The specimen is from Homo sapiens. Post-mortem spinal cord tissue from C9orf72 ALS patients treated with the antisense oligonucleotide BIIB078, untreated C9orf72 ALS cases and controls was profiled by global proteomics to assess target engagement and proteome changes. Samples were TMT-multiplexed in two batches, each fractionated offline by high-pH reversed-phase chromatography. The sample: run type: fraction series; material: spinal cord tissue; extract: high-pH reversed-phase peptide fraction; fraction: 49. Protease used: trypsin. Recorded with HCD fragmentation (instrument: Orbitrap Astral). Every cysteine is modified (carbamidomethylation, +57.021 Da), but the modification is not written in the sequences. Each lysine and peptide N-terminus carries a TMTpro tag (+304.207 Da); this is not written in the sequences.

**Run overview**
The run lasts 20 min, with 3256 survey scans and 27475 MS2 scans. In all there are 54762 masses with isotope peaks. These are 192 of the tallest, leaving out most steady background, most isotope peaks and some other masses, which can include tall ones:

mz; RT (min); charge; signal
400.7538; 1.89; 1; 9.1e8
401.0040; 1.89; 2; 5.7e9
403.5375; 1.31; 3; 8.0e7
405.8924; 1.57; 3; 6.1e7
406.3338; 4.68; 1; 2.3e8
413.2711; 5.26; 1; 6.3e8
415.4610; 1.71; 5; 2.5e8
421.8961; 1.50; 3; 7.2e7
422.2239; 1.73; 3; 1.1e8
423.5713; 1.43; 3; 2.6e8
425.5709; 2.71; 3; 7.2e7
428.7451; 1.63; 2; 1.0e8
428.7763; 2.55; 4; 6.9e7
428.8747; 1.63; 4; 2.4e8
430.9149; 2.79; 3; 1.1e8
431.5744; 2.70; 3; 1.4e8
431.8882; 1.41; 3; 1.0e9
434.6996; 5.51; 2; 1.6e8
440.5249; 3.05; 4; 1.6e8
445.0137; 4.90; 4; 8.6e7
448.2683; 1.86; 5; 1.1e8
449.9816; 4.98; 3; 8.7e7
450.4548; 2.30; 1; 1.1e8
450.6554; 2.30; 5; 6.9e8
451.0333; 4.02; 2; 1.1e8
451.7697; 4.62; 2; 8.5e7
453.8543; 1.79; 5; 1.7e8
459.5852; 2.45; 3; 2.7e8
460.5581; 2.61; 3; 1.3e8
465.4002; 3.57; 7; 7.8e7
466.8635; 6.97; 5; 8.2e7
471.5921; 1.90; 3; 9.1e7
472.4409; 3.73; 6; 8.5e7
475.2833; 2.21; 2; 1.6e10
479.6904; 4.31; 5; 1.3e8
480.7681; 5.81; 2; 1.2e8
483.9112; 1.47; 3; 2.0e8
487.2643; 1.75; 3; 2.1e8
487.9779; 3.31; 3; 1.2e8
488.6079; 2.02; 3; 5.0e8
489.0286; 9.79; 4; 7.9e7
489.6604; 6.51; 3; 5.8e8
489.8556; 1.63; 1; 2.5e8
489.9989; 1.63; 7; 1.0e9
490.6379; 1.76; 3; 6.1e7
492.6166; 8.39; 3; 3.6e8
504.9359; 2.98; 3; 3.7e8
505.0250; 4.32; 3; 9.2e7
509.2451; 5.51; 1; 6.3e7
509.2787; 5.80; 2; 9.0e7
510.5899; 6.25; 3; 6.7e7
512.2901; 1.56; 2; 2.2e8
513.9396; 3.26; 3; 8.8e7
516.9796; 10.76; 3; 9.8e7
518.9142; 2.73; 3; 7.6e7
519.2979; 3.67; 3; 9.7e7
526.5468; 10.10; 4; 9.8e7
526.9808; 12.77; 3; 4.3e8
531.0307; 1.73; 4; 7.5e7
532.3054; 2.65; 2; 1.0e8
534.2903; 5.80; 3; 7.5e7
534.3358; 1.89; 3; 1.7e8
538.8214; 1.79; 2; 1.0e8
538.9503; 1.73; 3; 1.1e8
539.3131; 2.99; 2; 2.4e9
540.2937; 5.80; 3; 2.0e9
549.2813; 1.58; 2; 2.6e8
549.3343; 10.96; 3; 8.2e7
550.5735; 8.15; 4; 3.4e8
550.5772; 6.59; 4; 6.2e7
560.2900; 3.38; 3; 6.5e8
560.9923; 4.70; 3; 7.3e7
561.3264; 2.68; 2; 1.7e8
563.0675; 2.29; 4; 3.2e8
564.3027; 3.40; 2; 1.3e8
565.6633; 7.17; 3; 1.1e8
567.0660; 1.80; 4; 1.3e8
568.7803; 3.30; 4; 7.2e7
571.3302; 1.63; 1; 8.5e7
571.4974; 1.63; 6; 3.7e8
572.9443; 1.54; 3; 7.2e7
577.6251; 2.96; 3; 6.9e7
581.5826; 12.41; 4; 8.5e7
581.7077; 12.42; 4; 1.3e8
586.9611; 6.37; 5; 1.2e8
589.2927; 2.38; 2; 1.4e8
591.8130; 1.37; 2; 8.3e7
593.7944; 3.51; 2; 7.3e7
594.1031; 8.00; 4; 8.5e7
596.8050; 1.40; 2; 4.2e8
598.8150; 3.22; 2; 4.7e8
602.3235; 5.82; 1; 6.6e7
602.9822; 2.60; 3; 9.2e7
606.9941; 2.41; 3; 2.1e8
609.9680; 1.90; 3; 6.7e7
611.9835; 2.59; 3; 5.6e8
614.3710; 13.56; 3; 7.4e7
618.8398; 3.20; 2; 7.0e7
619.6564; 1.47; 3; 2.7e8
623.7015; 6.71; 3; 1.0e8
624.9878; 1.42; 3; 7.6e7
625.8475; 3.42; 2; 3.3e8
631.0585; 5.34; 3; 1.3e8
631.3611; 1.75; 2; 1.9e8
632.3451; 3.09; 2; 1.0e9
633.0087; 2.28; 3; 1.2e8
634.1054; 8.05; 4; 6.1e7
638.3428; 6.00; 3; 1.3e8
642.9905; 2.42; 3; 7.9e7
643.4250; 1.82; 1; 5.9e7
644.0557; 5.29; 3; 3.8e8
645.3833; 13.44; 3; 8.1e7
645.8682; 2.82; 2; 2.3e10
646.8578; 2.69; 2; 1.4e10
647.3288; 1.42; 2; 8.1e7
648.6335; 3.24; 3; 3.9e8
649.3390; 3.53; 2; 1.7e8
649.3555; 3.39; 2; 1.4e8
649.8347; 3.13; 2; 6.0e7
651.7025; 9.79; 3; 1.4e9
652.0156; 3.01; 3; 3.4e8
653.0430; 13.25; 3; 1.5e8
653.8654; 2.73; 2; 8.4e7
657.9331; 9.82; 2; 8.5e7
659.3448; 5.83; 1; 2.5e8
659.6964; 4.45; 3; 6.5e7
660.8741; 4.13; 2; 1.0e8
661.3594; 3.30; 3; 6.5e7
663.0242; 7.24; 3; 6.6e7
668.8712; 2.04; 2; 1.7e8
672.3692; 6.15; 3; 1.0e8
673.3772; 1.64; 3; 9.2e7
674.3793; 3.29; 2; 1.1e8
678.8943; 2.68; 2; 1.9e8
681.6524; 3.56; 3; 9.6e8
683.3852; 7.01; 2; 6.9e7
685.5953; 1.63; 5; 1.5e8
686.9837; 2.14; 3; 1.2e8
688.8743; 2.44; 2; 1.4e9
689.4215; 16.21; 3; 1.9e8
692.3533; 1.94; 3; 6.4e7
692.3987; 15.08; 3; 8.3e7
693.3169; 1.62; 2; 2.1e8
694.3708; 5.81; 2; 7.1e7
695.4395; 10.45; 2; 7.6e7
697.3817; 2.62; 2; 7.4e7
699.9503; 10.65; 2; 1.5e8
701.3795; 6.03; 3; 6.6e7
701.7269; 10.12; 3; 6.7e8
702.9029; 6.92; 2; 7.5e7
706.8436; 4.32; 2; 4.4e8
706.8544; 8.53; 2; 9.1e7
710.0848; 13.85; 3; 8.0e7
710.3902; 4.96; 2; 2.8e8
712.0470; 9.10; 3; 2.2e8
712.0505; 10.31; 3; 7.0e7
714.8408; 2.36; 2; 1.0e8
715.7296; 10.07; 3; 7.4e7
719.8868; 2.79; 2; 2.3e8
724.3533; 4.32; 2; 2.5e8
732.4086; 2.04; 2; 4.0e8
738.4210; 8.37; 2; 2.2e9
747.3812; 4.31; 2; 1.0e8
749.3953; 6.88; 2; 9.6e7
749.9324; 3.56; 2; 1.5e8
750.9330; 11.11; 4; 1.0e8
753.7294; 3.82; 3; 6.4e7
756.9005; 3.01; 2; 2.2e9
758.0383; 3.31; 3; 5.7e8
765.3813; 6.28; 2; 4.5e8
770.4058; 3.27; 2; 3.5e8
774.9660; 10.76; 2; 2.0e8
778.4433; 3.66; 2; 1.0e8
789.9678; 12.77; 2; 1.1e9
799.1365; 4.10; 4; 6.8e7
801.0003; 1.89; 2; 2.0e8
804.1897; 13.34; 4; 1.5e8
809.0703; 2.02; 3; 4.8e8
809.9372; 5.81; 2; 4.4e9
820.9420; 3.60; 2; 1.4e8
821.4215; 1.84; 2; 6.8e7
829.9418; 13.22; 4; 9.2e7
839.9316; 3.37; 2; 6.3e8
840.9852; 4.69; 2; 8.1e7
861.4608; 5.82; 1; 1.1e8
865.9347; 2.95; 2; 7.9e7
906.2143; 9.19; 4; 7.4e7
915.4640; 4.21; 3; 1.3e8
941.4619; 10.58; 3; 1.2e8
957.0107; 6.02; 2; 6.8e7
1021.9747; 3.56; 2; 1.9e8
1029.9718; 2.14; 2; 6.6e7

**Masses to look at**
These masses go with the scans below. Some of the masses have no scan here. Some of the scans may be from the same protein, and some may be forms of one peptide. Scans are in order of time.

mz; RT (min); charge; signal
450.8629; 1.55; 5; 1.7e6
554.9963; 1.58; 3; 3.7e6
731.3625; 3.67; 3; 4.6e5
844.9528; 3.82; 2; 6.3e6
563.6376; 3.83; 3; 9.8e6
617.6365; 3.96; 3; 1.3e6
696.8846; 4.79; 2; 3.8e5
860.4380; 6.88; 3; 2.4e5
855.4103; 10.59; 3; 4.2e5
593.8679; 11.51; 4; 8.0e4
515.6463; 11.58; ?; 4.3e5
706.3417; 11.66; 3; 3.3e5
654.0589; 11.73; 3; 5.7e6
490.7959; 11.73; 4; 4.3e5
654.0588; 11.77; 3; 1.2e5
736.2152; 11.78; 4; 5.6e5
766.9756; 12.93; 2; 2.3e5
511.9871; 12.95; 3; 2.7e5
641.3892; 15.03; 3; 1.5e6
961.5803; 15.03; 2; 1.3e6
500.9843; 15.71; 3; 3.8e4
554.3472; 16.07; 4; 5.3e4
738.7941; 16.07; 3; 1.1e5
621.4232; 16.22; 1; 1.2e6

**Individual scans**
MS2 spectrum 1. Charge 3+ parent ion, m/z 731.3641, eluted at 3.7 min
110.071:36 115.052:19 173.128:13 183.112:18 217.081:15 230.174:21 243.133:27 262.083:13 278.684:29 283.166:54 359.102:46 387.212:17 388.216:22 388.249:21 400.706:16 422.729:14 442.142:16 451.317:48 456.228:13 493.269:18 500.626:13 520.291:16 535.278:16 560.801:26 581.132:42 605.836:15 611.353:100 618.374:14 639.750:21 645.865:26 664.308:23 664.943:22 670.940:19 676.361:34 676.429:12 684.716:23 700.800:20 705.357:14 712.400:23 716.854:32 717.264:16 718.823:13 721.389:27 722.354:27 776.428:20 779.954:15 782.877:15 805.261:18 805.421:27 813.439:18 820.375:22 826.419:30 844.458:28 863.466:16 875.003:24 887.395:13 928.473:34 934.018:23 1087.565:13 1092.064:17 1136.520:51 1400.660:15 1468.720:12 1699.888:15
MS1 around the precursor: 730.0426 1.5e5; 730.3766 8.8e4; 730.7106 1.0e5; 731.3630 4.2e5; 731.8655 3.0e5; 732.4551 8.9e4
Best match: ENQVSIECDTTCK [secure, 99%]
Source protein: NF-X1-type zinc finger protein NFXL1 (NFXL1, Q6ZNB6)
Assignments:
611.353: y2
451.317: y1
928.473: y5
676.361: b3
844.458: b5-H2O
712.400: y3
813.439: y4
1400.660: y9-NH3
456.228: y5-NH3++
1087.565: b7-NH3

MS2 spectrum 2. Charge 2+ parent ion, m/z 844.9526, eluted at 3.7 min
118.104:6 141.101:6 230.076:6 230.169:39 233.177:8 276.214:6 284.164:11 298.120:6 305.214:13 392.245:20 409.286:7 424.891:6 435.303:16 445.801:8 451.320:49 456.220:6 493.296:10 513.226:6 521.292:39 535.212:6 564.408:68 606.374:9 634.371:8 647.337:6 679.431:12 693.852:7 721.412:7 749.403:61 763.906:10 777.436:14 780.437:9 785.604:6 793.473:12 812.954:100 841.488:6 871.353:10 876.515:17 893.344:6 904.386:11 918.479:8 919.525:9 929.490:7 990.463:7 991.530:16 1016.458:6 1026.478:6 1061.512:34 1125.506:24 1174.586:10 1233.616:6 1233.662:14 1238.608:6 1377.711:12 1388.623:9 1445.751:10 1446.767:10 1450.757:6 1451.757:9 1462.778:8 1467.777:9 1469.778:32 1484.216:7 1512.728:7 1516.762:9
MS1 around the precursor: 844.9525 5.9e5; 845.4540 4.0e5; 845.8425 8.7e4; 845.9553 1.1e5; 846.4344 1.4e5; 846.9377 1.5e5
Best match: SEIDM[+15.9949]NDIK [secure, 99%]
Source protein: Annexin A1 (ANXA1, P04083)
Assignments:
812.954: prec-CH4SO++
564.408: y2
749.403: b4
451.320: y1
521.292: b2
1061.512: b7-CH4SO
1125.506: b7
392.245: b1
876.515: y5-CH4SO
1233.662: y8-CH4SO
305.214: cleaved tag
793.473: y4
679.431: y3
493.296: a2
1174.586: b8-CH4SO
606.374: a3
634.371: b3
1238.608: b8

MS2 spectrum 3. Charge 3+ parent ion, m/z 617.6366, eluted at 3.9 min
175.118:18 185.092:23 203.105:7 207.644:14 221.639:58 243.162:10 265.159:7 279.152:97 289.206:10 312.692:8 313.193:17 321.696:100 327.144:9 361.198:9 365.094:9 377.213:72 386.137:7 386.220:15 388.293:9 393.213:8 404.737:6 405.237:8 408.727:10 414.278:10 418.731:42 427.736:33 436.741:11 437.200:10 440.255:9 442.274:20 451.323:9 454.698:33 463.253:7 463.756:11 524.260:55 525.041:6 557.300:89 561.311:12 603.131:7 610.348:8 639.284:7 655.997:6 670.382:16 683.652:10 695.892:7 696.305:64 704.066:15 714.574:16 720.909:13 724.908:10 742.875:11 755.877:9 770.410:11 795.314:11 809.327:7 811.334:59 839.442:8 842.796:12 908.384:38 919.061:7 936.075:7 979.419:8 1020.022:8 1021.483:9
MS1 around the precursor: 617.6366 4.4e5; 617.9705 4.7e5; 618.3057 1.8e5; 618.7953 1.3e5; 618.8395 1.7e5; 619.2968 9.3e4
Best match: HDITTAPDGDYWR [secure, 99%]
Source protein: Carboxypeptidase Z (CPZ, Q66K79)
Assignments:
279.152: b2++
557.300: b2
377.213: b4-H2O++
696.305: y5
811.334: y6
221.639: b1++
524.260: y3
908.384: y7
427.736: b5-H2O++
454.698: y7++
442.274: b1
175.118: y1
670.382: b3
386.220: b4++
436.741: b5++
414.278: a1
361.198: y2
979.419: y8
463.253: b6-H2O++
639.284: y4

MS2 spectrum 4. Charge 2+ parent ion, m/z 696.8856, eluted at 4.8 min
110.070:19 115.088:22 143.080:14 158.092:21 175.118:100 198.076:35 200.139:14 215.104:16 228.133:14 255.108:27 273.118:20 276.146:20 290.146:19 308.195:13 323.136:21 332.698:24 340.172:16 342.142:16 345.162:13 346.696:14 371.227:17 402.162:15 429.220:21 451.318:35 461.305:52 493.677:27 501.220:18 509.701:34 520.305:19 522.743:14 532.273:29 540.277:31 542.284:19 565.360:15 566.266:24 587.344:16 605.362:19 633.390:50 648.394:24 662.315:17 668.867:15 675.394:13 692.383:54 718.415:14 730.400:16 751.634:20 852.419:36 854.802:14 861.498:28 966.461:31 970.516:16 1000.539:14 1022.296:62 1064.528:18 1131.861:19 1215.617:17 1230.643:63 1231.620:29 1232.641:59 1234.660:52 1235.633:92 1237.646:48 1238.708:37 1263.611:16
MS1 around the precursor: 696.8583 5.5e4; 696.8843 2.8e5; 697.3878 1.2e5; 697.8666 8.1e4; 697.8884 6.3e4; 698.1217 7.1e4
Best match: QSLVELEDR [secure, 99%]
Source protein: Ras-related protein Rab-20 (RAB20, Q9NX57)
Assignments:
175.118: y1
633.390: b3
532.273: y4
861.498: b5
158.092: y1-NH3
273.118: y2-NH3
520.305: b2
290.146: y2
402.162: y3-NH3

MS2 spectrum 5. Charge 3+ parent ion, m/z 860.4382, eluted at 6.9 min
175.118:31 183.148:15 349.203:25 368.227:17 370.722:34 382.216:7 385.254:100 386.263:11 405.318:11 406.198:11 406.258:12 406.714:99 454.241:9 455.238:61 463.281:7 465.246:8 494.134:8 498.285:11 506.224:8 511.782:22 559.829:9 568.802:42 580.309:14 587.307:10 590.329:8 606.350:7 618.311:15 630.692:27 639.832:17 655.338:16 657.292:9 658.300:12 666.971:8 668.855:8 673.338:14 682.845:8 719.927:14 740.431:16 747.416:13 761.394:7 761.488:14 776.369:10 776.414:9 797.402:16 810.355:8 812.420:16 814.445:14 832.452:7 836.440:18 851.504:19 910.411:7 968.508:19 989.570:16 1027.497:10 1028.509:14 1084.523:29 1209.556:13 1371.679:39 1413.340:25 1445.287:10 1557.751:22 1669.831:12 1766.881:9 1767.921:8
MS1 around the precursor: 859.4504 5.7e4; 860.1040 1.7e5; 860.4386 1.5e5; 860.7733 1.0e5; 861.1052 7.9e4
Best match: TGPHDPLGGASSLGEATEPDPLR at M+1 [secure, 99%]
Source protein: Carboxypeptidase Z (CPZ, Q66K79)
Assignments:
385.254: y3
406.714: b5++
455.238: b6++
568.802: b9++
1371.679: y13
175.118: y1
1084.523: y10
349.203: b4++
511.782: b7++
368.227: y3-NH3
812.420: b5
1028.509: y9 M+1
580.309: y5-NH3
406.258: b1
1669.831: y17
1027.497: y9
776.414: b14++
1766.881: y18
463.281: b2

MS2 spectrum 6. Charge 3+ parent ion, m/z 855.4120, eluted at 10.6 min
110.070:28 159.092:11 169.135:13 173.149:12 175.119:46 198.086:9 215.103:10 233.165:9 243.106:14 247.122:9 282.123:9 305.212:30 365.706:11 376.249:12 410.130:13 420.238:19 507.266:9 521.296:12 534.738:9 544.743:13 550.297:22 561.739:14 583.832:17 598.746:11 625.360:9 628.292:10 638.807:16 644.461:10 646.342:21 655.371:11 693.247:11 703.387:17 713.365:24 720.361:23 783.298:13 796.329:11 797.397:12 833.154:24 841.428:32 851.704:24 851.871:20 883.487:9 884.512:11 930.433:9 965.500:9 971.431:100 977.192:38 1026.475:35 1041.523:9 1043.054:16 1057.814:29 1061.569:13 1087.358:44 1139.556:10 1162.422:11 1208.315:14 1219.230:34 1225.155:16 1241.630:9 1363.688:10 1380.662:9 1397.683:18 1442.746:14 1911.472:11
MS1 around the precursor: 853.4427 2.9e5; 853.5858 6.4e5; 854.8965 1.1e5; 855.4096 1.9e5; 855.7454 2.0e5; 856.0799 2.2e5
Best match: DTYGDDPVSNQNIQYFLDR [probable, 90%]
Source protein: [Pyruvate dehydrogenase (acetyl-transferring)] kinase isozyme 2, mitochondrial (PDK2, Q15119)
Assignments:
971.431: b6
175.119: y1
841.428: y6
305.212: cleaved tag
713.365: y5
550.297: y4
420.238: b1
1397.683: y11
521.296: b2
797.397: y13++
1380.662: y11-NH3

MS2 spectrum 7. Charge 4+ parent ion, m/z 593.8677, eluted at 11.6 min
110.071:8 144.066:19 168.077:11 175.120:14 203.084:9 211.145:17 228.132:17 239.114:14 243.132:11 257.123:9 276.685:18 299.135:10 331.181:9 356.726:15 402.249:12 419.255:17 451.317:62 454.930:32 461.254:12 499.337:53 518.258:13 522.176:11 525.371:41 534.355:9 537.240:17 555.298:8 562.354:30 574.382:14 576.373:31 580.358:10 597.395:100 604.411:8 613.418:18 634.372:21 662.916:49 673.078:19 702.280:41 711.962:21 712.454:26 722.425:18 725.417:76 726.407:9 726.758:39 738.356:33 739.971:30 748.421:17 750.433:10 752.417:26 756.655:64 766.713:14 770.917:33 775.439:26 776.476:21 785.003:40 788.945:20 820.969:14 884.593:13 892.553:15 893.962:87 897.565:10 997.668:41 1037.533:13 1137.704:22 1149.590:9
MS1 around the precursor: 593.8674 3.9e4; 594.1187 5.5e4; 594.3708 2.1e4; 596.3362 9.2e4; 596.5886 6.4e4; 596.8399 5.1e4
Best match: KFIPVMVQQLEK [secure, 98%]
Source protein: Thioredoxin reductase 3 (TXNRD3, Q86VQ6)
Assignments:
597.395: b5++
451.317: y1
499.337: b3++
662.916: b6++
997.668: b3
562.354: y2-H2O
712.454: b7++
776.476: b8++
884.593: b2
402.249: y4-H2O++
580.358: y2

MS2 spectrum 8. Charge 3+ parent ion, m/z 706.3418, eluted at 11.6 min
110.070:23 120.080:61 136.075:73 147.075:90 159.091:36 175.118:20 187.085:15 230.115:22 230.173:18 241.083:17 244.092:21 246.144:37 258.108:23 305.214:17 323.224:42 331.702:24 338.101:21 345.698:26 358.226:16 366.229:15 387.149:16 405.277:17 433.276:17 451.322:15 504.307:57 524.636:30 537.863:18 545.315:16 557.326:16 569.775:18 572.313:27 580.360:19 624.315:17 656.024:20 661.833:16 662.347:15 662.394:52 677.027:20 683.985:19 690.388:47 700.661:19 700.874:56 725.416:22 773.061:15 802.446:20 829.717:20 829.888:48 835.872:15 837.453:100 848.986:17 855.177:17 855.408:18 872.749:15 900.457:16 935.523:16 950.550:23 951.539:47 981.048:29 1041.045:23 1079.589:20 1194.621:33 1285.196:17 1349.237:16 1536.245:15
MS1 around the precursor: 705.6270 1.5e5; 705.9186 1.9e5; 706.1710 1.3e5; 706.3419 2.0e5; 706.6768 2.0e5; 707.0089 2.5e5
Best match: QAWFIENEEQEYVQ [secure, 99%]
Source protein: Annexin A1 (ANXA1, P04083)
Assignments:
837.453: b4
147.075: y1
136.075: Imm-Y
120.080: Imm-F
504.307: b2
662.394: a3
690.388: b3
246.144: y2
159.091: Imm-W
950.550: b5
1079.589: b6
700.661: prec-NH3+++
405.277: a1
305.214: cleaved tag
433.276: b1
387.149: internal-EEQ

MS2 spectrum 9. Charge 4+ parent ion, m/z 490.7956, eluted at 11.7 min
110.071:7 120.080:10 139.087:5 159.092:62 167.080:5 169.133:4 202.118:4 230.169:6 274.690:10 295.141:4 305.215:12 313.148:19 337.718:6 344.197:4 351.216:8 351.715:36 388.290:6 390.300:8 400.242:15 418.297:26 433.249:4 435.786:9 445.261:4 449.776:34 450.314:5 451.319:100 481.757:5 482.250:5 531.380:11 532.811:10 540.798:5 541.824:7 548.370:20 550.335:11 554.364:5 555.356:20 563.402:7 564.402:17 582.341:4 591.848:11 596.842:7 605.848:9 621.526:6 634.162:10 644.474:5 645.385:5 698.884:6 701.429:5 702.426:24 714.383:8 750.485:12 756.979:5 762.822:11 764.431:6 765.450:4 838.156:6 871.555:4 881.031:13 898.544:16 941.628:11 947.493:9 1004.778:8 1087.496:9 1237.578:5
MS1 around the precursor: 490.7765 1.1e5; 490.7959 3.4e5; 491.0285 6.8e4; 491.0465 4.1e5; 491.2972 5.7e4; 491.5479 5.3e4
Best match: IHFPVPSQWIK [secure, 99%]
Source protein: Stonin-1 (STON1, Q9Y6Q2)
Assignments:
451.319: y1
159.092: Imm-W
351.715: b3++
449.776: b5++
418.297: b1
702.426: b3
555.356: b2
313.148: internal-PSQ
564.402: y2
898.544: b5
400.242: b4++
305.215: cleaved tag
750.485: y3
532.811: b7-H2O++
120.080: Imm-F
605.848: b8++
390.300: a1
110.071: Imm-H
596.842: b8-H2O++
698.884: b9++
295.141: internal-PSQ-H2O
344.197: internal-FPV

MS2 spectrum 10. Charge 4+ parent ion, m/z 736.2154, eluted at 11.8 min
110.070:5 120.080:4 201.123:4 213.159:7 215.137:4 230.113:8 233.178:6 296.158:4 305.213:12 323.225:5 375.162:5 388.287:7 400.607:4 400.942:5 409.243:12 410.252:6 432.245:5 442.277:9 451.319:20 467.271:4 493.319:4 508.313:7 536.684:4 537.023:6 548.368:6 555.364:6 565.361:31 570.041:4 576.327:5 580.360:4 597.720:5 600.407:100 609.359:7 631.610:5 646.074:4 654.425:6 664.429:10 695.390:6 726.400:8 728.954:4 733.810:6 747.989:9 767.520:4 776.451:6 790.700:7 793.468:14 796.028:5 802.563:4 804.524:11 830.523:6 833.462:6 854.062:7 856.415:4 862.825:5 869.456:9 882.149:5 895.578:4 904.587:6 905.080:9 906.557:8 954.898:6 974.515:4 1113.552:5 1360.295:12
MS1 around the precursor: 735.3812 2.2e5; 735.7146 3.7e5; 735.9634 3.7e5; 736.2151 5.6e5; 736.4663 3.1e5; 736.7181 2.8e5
Best match: HIVLKPPTIVTQVIEVNK at M+1 [secure, 99%]
Source protein: Collagen alpha-3(VI) chain (COL6A3, P12111)
Assignments:
600.407: b5++
565.361: y2
451.319: y1
793.468: y4
305.213: cleaved tag
409.243: internal-PPTI
804.524: b9++
664.429: y3
442.277: b1
747.989: b8++
230.113: internal-TQ
906.557: y5
609.359: y8-NH3++
213.159: internal-IV
854.062: b10++
508.313: internal-PPTIV
537.023: b9+++ M+1
776.451: y4-NH3
904.587: b11++
555.364: b2
654.425: b3
400.942: b5+++ M+1
110.070: Imm-H
767.520: b4
536.684: b9+++
201.123: internal-VT
296.158: internal-PPT
646.074: b12+++
400.607: b5+++
215.137: internal-TI
895.578: b11-H2O++

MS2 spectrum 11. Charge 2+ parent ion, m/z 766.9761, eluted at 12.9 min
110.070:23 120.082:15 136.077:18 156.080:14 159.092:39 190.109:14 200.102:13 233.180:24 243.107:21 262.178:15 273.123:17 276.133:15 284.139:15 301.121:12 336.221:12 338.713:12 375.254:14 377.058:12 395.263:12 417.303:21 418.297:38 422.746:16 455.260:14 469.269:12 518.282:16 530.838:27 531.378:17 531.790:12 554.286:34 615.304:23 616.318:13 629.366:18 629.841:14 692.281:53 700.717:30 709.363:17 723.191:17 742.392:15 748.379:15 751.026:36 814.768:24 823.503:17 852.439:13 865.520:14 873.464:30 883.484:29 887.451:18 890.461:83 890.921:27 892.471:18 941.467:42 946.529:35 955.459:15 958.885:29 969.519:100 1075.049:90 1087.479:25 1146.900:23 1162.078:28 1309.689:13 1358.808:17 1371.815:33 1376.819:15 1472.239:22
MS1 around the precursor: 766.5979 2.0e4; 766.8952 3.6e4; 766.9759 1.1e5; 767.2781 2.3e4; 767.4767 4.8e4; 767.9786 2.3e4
Best match: LLPYIVGVAQR [outside chance, 30%]
Source protein: Collagen alpha-3(VI) chain (COL6A3, P12111), if the peptide is right
Assignments:
418.297: b1
136.077: Imm-Y
629.366: y6
531.378: b2

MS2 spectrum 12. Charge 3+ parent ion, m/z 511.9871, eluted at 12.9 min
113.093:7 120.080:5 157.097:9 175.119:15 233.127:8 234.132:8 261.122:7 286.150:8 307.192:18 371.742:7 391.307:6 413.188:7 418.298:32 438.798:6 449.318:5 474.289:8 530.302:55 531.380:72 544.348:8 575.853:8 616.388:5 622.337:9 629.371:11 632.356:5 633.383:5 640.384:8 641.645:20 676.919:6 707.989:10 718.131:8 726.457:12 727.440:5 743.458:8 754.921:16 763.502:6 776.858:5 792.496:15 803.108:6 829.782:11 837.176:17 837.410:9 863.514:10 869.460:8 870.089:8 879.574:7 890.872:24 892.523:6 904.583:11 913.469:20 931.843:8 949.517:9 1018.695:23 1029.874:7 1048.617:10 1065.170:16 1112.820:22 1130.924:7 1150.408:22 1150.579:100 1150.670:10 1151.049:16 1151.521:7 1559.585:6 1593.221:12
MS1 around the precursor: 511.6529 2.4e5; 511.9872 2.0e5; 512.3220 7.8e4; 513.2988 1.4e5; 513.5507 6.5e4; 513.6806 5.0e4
Best match: LLPYIVGVAQR at M+1 [secure, 99%]
Source protein: Collagen alpha-3(VI) chain (COL6A3, P12111)
Assignments:
531.380: b2
530.302: y5
418.298: b1
175.119: y1
904.583: b5
629.371: y6
286.150: y2-NH3

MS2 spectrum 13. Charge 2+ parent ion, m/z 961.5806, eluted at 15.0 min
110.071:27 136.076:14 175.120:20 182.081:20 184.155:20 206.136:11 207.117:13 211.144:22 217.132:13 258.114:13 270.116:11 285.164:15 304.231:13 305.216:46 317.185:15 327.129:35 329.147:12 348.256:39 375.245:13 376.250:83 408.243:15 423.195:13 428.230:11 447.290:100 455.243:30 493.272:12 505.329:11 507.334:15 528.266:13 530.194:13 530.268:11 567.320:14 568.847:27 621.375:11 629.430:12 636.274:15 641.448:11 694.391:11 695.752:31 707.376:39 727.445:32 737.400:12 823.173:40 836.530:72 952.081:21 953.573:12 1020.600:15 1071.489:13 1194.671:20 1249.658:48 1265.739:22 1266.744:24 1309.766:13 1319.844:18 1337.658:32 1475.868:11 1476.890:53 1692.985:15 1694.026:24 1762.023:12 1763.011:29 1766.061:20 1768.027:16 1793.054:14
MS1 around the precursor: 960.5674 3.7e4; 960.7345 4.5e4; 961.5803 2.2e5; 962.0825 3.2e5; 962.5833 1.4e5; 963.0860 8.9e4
Best match: AAPLQGMLPGLLAPLR [probable, 90%]
Source protein: Collagen alpha-3(VI) chain (COL6A3, P12111)
Assignments:
447.290: b2
376.250: b1
836.530: y8
305.216: cleaved tag
348.256: a1
1266.744: y12 M+1
1265.739: y12
175.120: y1
1475.868: y14

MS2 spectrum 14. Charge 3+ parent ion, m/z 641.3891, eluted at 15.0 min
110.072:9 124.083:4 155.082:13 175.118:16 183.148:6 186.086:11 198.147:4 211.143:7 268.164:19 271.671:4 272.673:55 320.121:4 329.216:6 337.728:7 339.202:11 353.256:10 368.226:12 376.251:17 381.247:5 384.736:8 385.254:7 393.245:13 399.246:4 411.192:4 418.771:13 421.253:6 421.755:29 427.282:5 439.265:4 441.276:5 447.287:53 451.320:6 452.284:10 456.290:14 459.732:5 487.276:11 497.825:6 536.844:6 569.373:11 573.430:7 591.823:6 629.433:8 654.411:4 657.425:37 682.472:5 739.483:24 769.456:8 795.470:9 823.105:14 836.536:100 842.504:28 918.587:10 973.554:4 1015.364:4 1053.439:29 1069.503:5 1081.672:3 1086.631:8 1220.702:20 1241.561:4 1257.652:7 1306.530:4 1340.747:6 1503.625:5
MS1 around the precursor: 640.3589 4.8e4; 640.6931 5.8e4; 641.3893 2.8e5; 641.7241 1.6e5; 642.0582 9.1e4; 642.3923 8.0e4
Same neutral mass as scan 13, at another charge and at about the same time. The peaks in common include that scan's b1, b2, y1 and y8.
Best match: AAPLQGMLPGLLAPLR [secure, 99%]
Source protein: Collagen alpha-3(VI) chain (COL6A3, P12111)
Assignments:
836.536: y8
447.287: b2
657.425: b4
842.504: b6
739.483: y7
268.164: internal-LPG
376.251: b1
175.118: y1
456.290: y4
418.771: y8++
155.082: internal-PG
368.226: y3-NH3
569.373: y5
339.202: internal-PLQ
186.086: internal-QG
452.284: internal-PGLLA
1086.631: b8
629.433: a4
211.143: internal-PL
385.254: y3
183.148: internal-PL-CO
381.247: internal-LPGL
439.265: y4-NH3
973.554: b7

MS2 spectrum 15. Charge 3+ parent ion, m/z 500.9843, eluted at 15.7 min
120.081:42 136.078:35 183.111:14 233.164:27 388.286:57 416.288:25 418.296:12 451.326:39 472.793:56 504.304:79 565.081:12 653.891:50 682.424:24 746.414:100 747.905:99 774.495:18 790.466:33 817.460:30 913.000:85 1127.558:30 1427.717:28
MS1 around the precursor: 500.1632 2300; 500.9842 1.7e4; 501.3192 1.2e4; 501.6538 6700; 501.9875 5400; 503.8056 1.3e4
Best match: no confident match

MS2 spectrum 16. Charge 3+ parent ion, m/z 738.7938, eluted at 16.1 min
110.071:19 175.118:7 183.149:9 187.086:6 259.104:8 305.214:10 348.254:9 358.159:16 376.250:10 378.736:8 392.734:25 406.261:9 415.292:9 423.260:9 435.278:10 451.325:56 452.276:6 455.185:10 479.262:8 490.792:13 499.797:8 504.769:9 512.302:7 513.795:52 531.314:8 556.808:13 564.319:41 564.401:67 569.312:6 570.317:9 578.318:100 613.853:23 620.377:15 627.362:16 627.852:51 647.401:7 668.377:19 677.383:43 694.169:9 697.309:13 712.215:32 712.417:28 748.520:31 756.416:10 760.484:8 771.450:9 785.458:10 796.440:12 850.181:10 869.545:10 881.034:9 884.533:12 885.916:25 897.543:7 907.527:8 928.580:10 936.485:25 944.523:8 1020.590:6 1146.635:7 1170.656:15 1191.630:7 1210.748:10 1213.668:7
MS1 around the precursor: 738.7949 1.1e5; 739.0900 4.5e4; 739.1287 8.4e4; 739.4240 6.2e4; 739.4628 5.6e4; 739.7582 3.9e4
Best match: ALTGHLEEVVLALLK [secure, 99%]
Source protein: Annexin A1 (ANXA1, P04083)
Assignments:
578.318: b8++
564.401: y2
513.795: b7++
627.852: b9++
677.383: b10++
748.520: y4
392.734: b5++
110.071: Imm-H
668.377: b10-H2O++
358.159: internal-EEV
869.545: a6
376.250: b1
305.214: cleaved tag
348.254: a1
647.401: b4
897.543: b6
569.312: b8-H2O++

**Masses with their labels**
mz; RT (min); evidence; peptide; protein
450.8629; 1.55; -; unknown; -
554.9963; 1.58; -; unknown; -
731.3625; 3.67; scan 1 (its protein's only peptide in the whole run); ENQVSIECDTTCK; NFXL1 (rests on one peptide)
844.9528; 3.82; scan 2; SEIDM[+15.9949]NDIK; ANXA1
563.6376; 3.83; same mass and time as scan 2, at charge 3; SEIDM[+15.9949]NDIK; ANXA1
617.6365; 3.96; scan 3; HDITTAPDGDYWR; CPZ
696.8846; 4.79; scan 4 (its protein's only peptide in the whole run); QSLVELEDR; RAB20 (rests on one peptide)
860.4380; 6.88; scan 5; TGPHDPLGGASSLGEATEPDPLR at M+1; CPZ
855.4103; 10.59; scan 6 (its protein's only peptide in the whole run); DTYGDDPVSNQNIQYFLDR; PDK2 (rests on one peptide)
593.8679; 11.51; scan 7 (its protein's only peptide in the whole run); KFIPVMVQQLEK; TXNRD3 (rests on one peptide)
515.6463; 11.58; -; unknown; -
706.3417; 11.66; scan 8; QAWFIENEEQEYVQ; ANXA1
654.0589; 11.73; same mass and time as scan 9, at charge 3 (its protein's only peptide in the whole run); IHFPVPSQWIK; STON1 (rests on one peptide)
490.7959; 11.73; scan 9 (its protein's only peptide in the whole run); IHFPVPSQWIK; STON1 (rests on one peptide)
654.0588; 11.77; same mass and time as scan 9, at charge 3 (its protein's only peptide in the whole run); IHFPVPSQWIK; STON1 (rests on one peptide)
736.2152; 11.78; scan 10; HIVLKPPTIVTQVIEVNK at M+1; COL6A3
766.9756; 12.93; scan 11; LLPYIVGVAQR (only a guess); COL6A3, if the peptide is right
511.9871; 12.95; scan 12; LLPYIVGVAQR at M+1; COL6A3
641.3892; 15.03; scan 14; AAPLQGMLPGLLAPLR; COL6A3
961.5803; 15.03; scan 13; AAPLQGMLPGLLAPLR; COL6A3
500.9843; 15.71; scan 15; unknown; -
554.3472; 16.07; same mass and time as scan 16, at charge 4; ALTGHLEEVVLALLK; ANXA1
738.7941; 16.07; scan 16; ALTGHLEEVVLALLK; ANXA1
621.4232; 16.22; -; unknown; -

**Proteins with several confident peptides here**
- Scans 2, 8 and 16: 3 peptides of Annexin A1 (ANXA1, P04083). These scans cover residues 10-23, 99-113 and 304-312 of its 346 residues.
- Scans 3 and 5: 2 peptides of Carboxypeptidase Z (CPZ, Q66K79). These scans cover residues 530-542 and 598-620 of its 652 residues.
- Scans 10, 12, 13 and 14: 3 peptides of Collagen alpha-3(VI) chain (COL6A3, P12111). These scans cover residues 415-443 and 610-625 of its 3177 residues. Scan 11 may belong here too.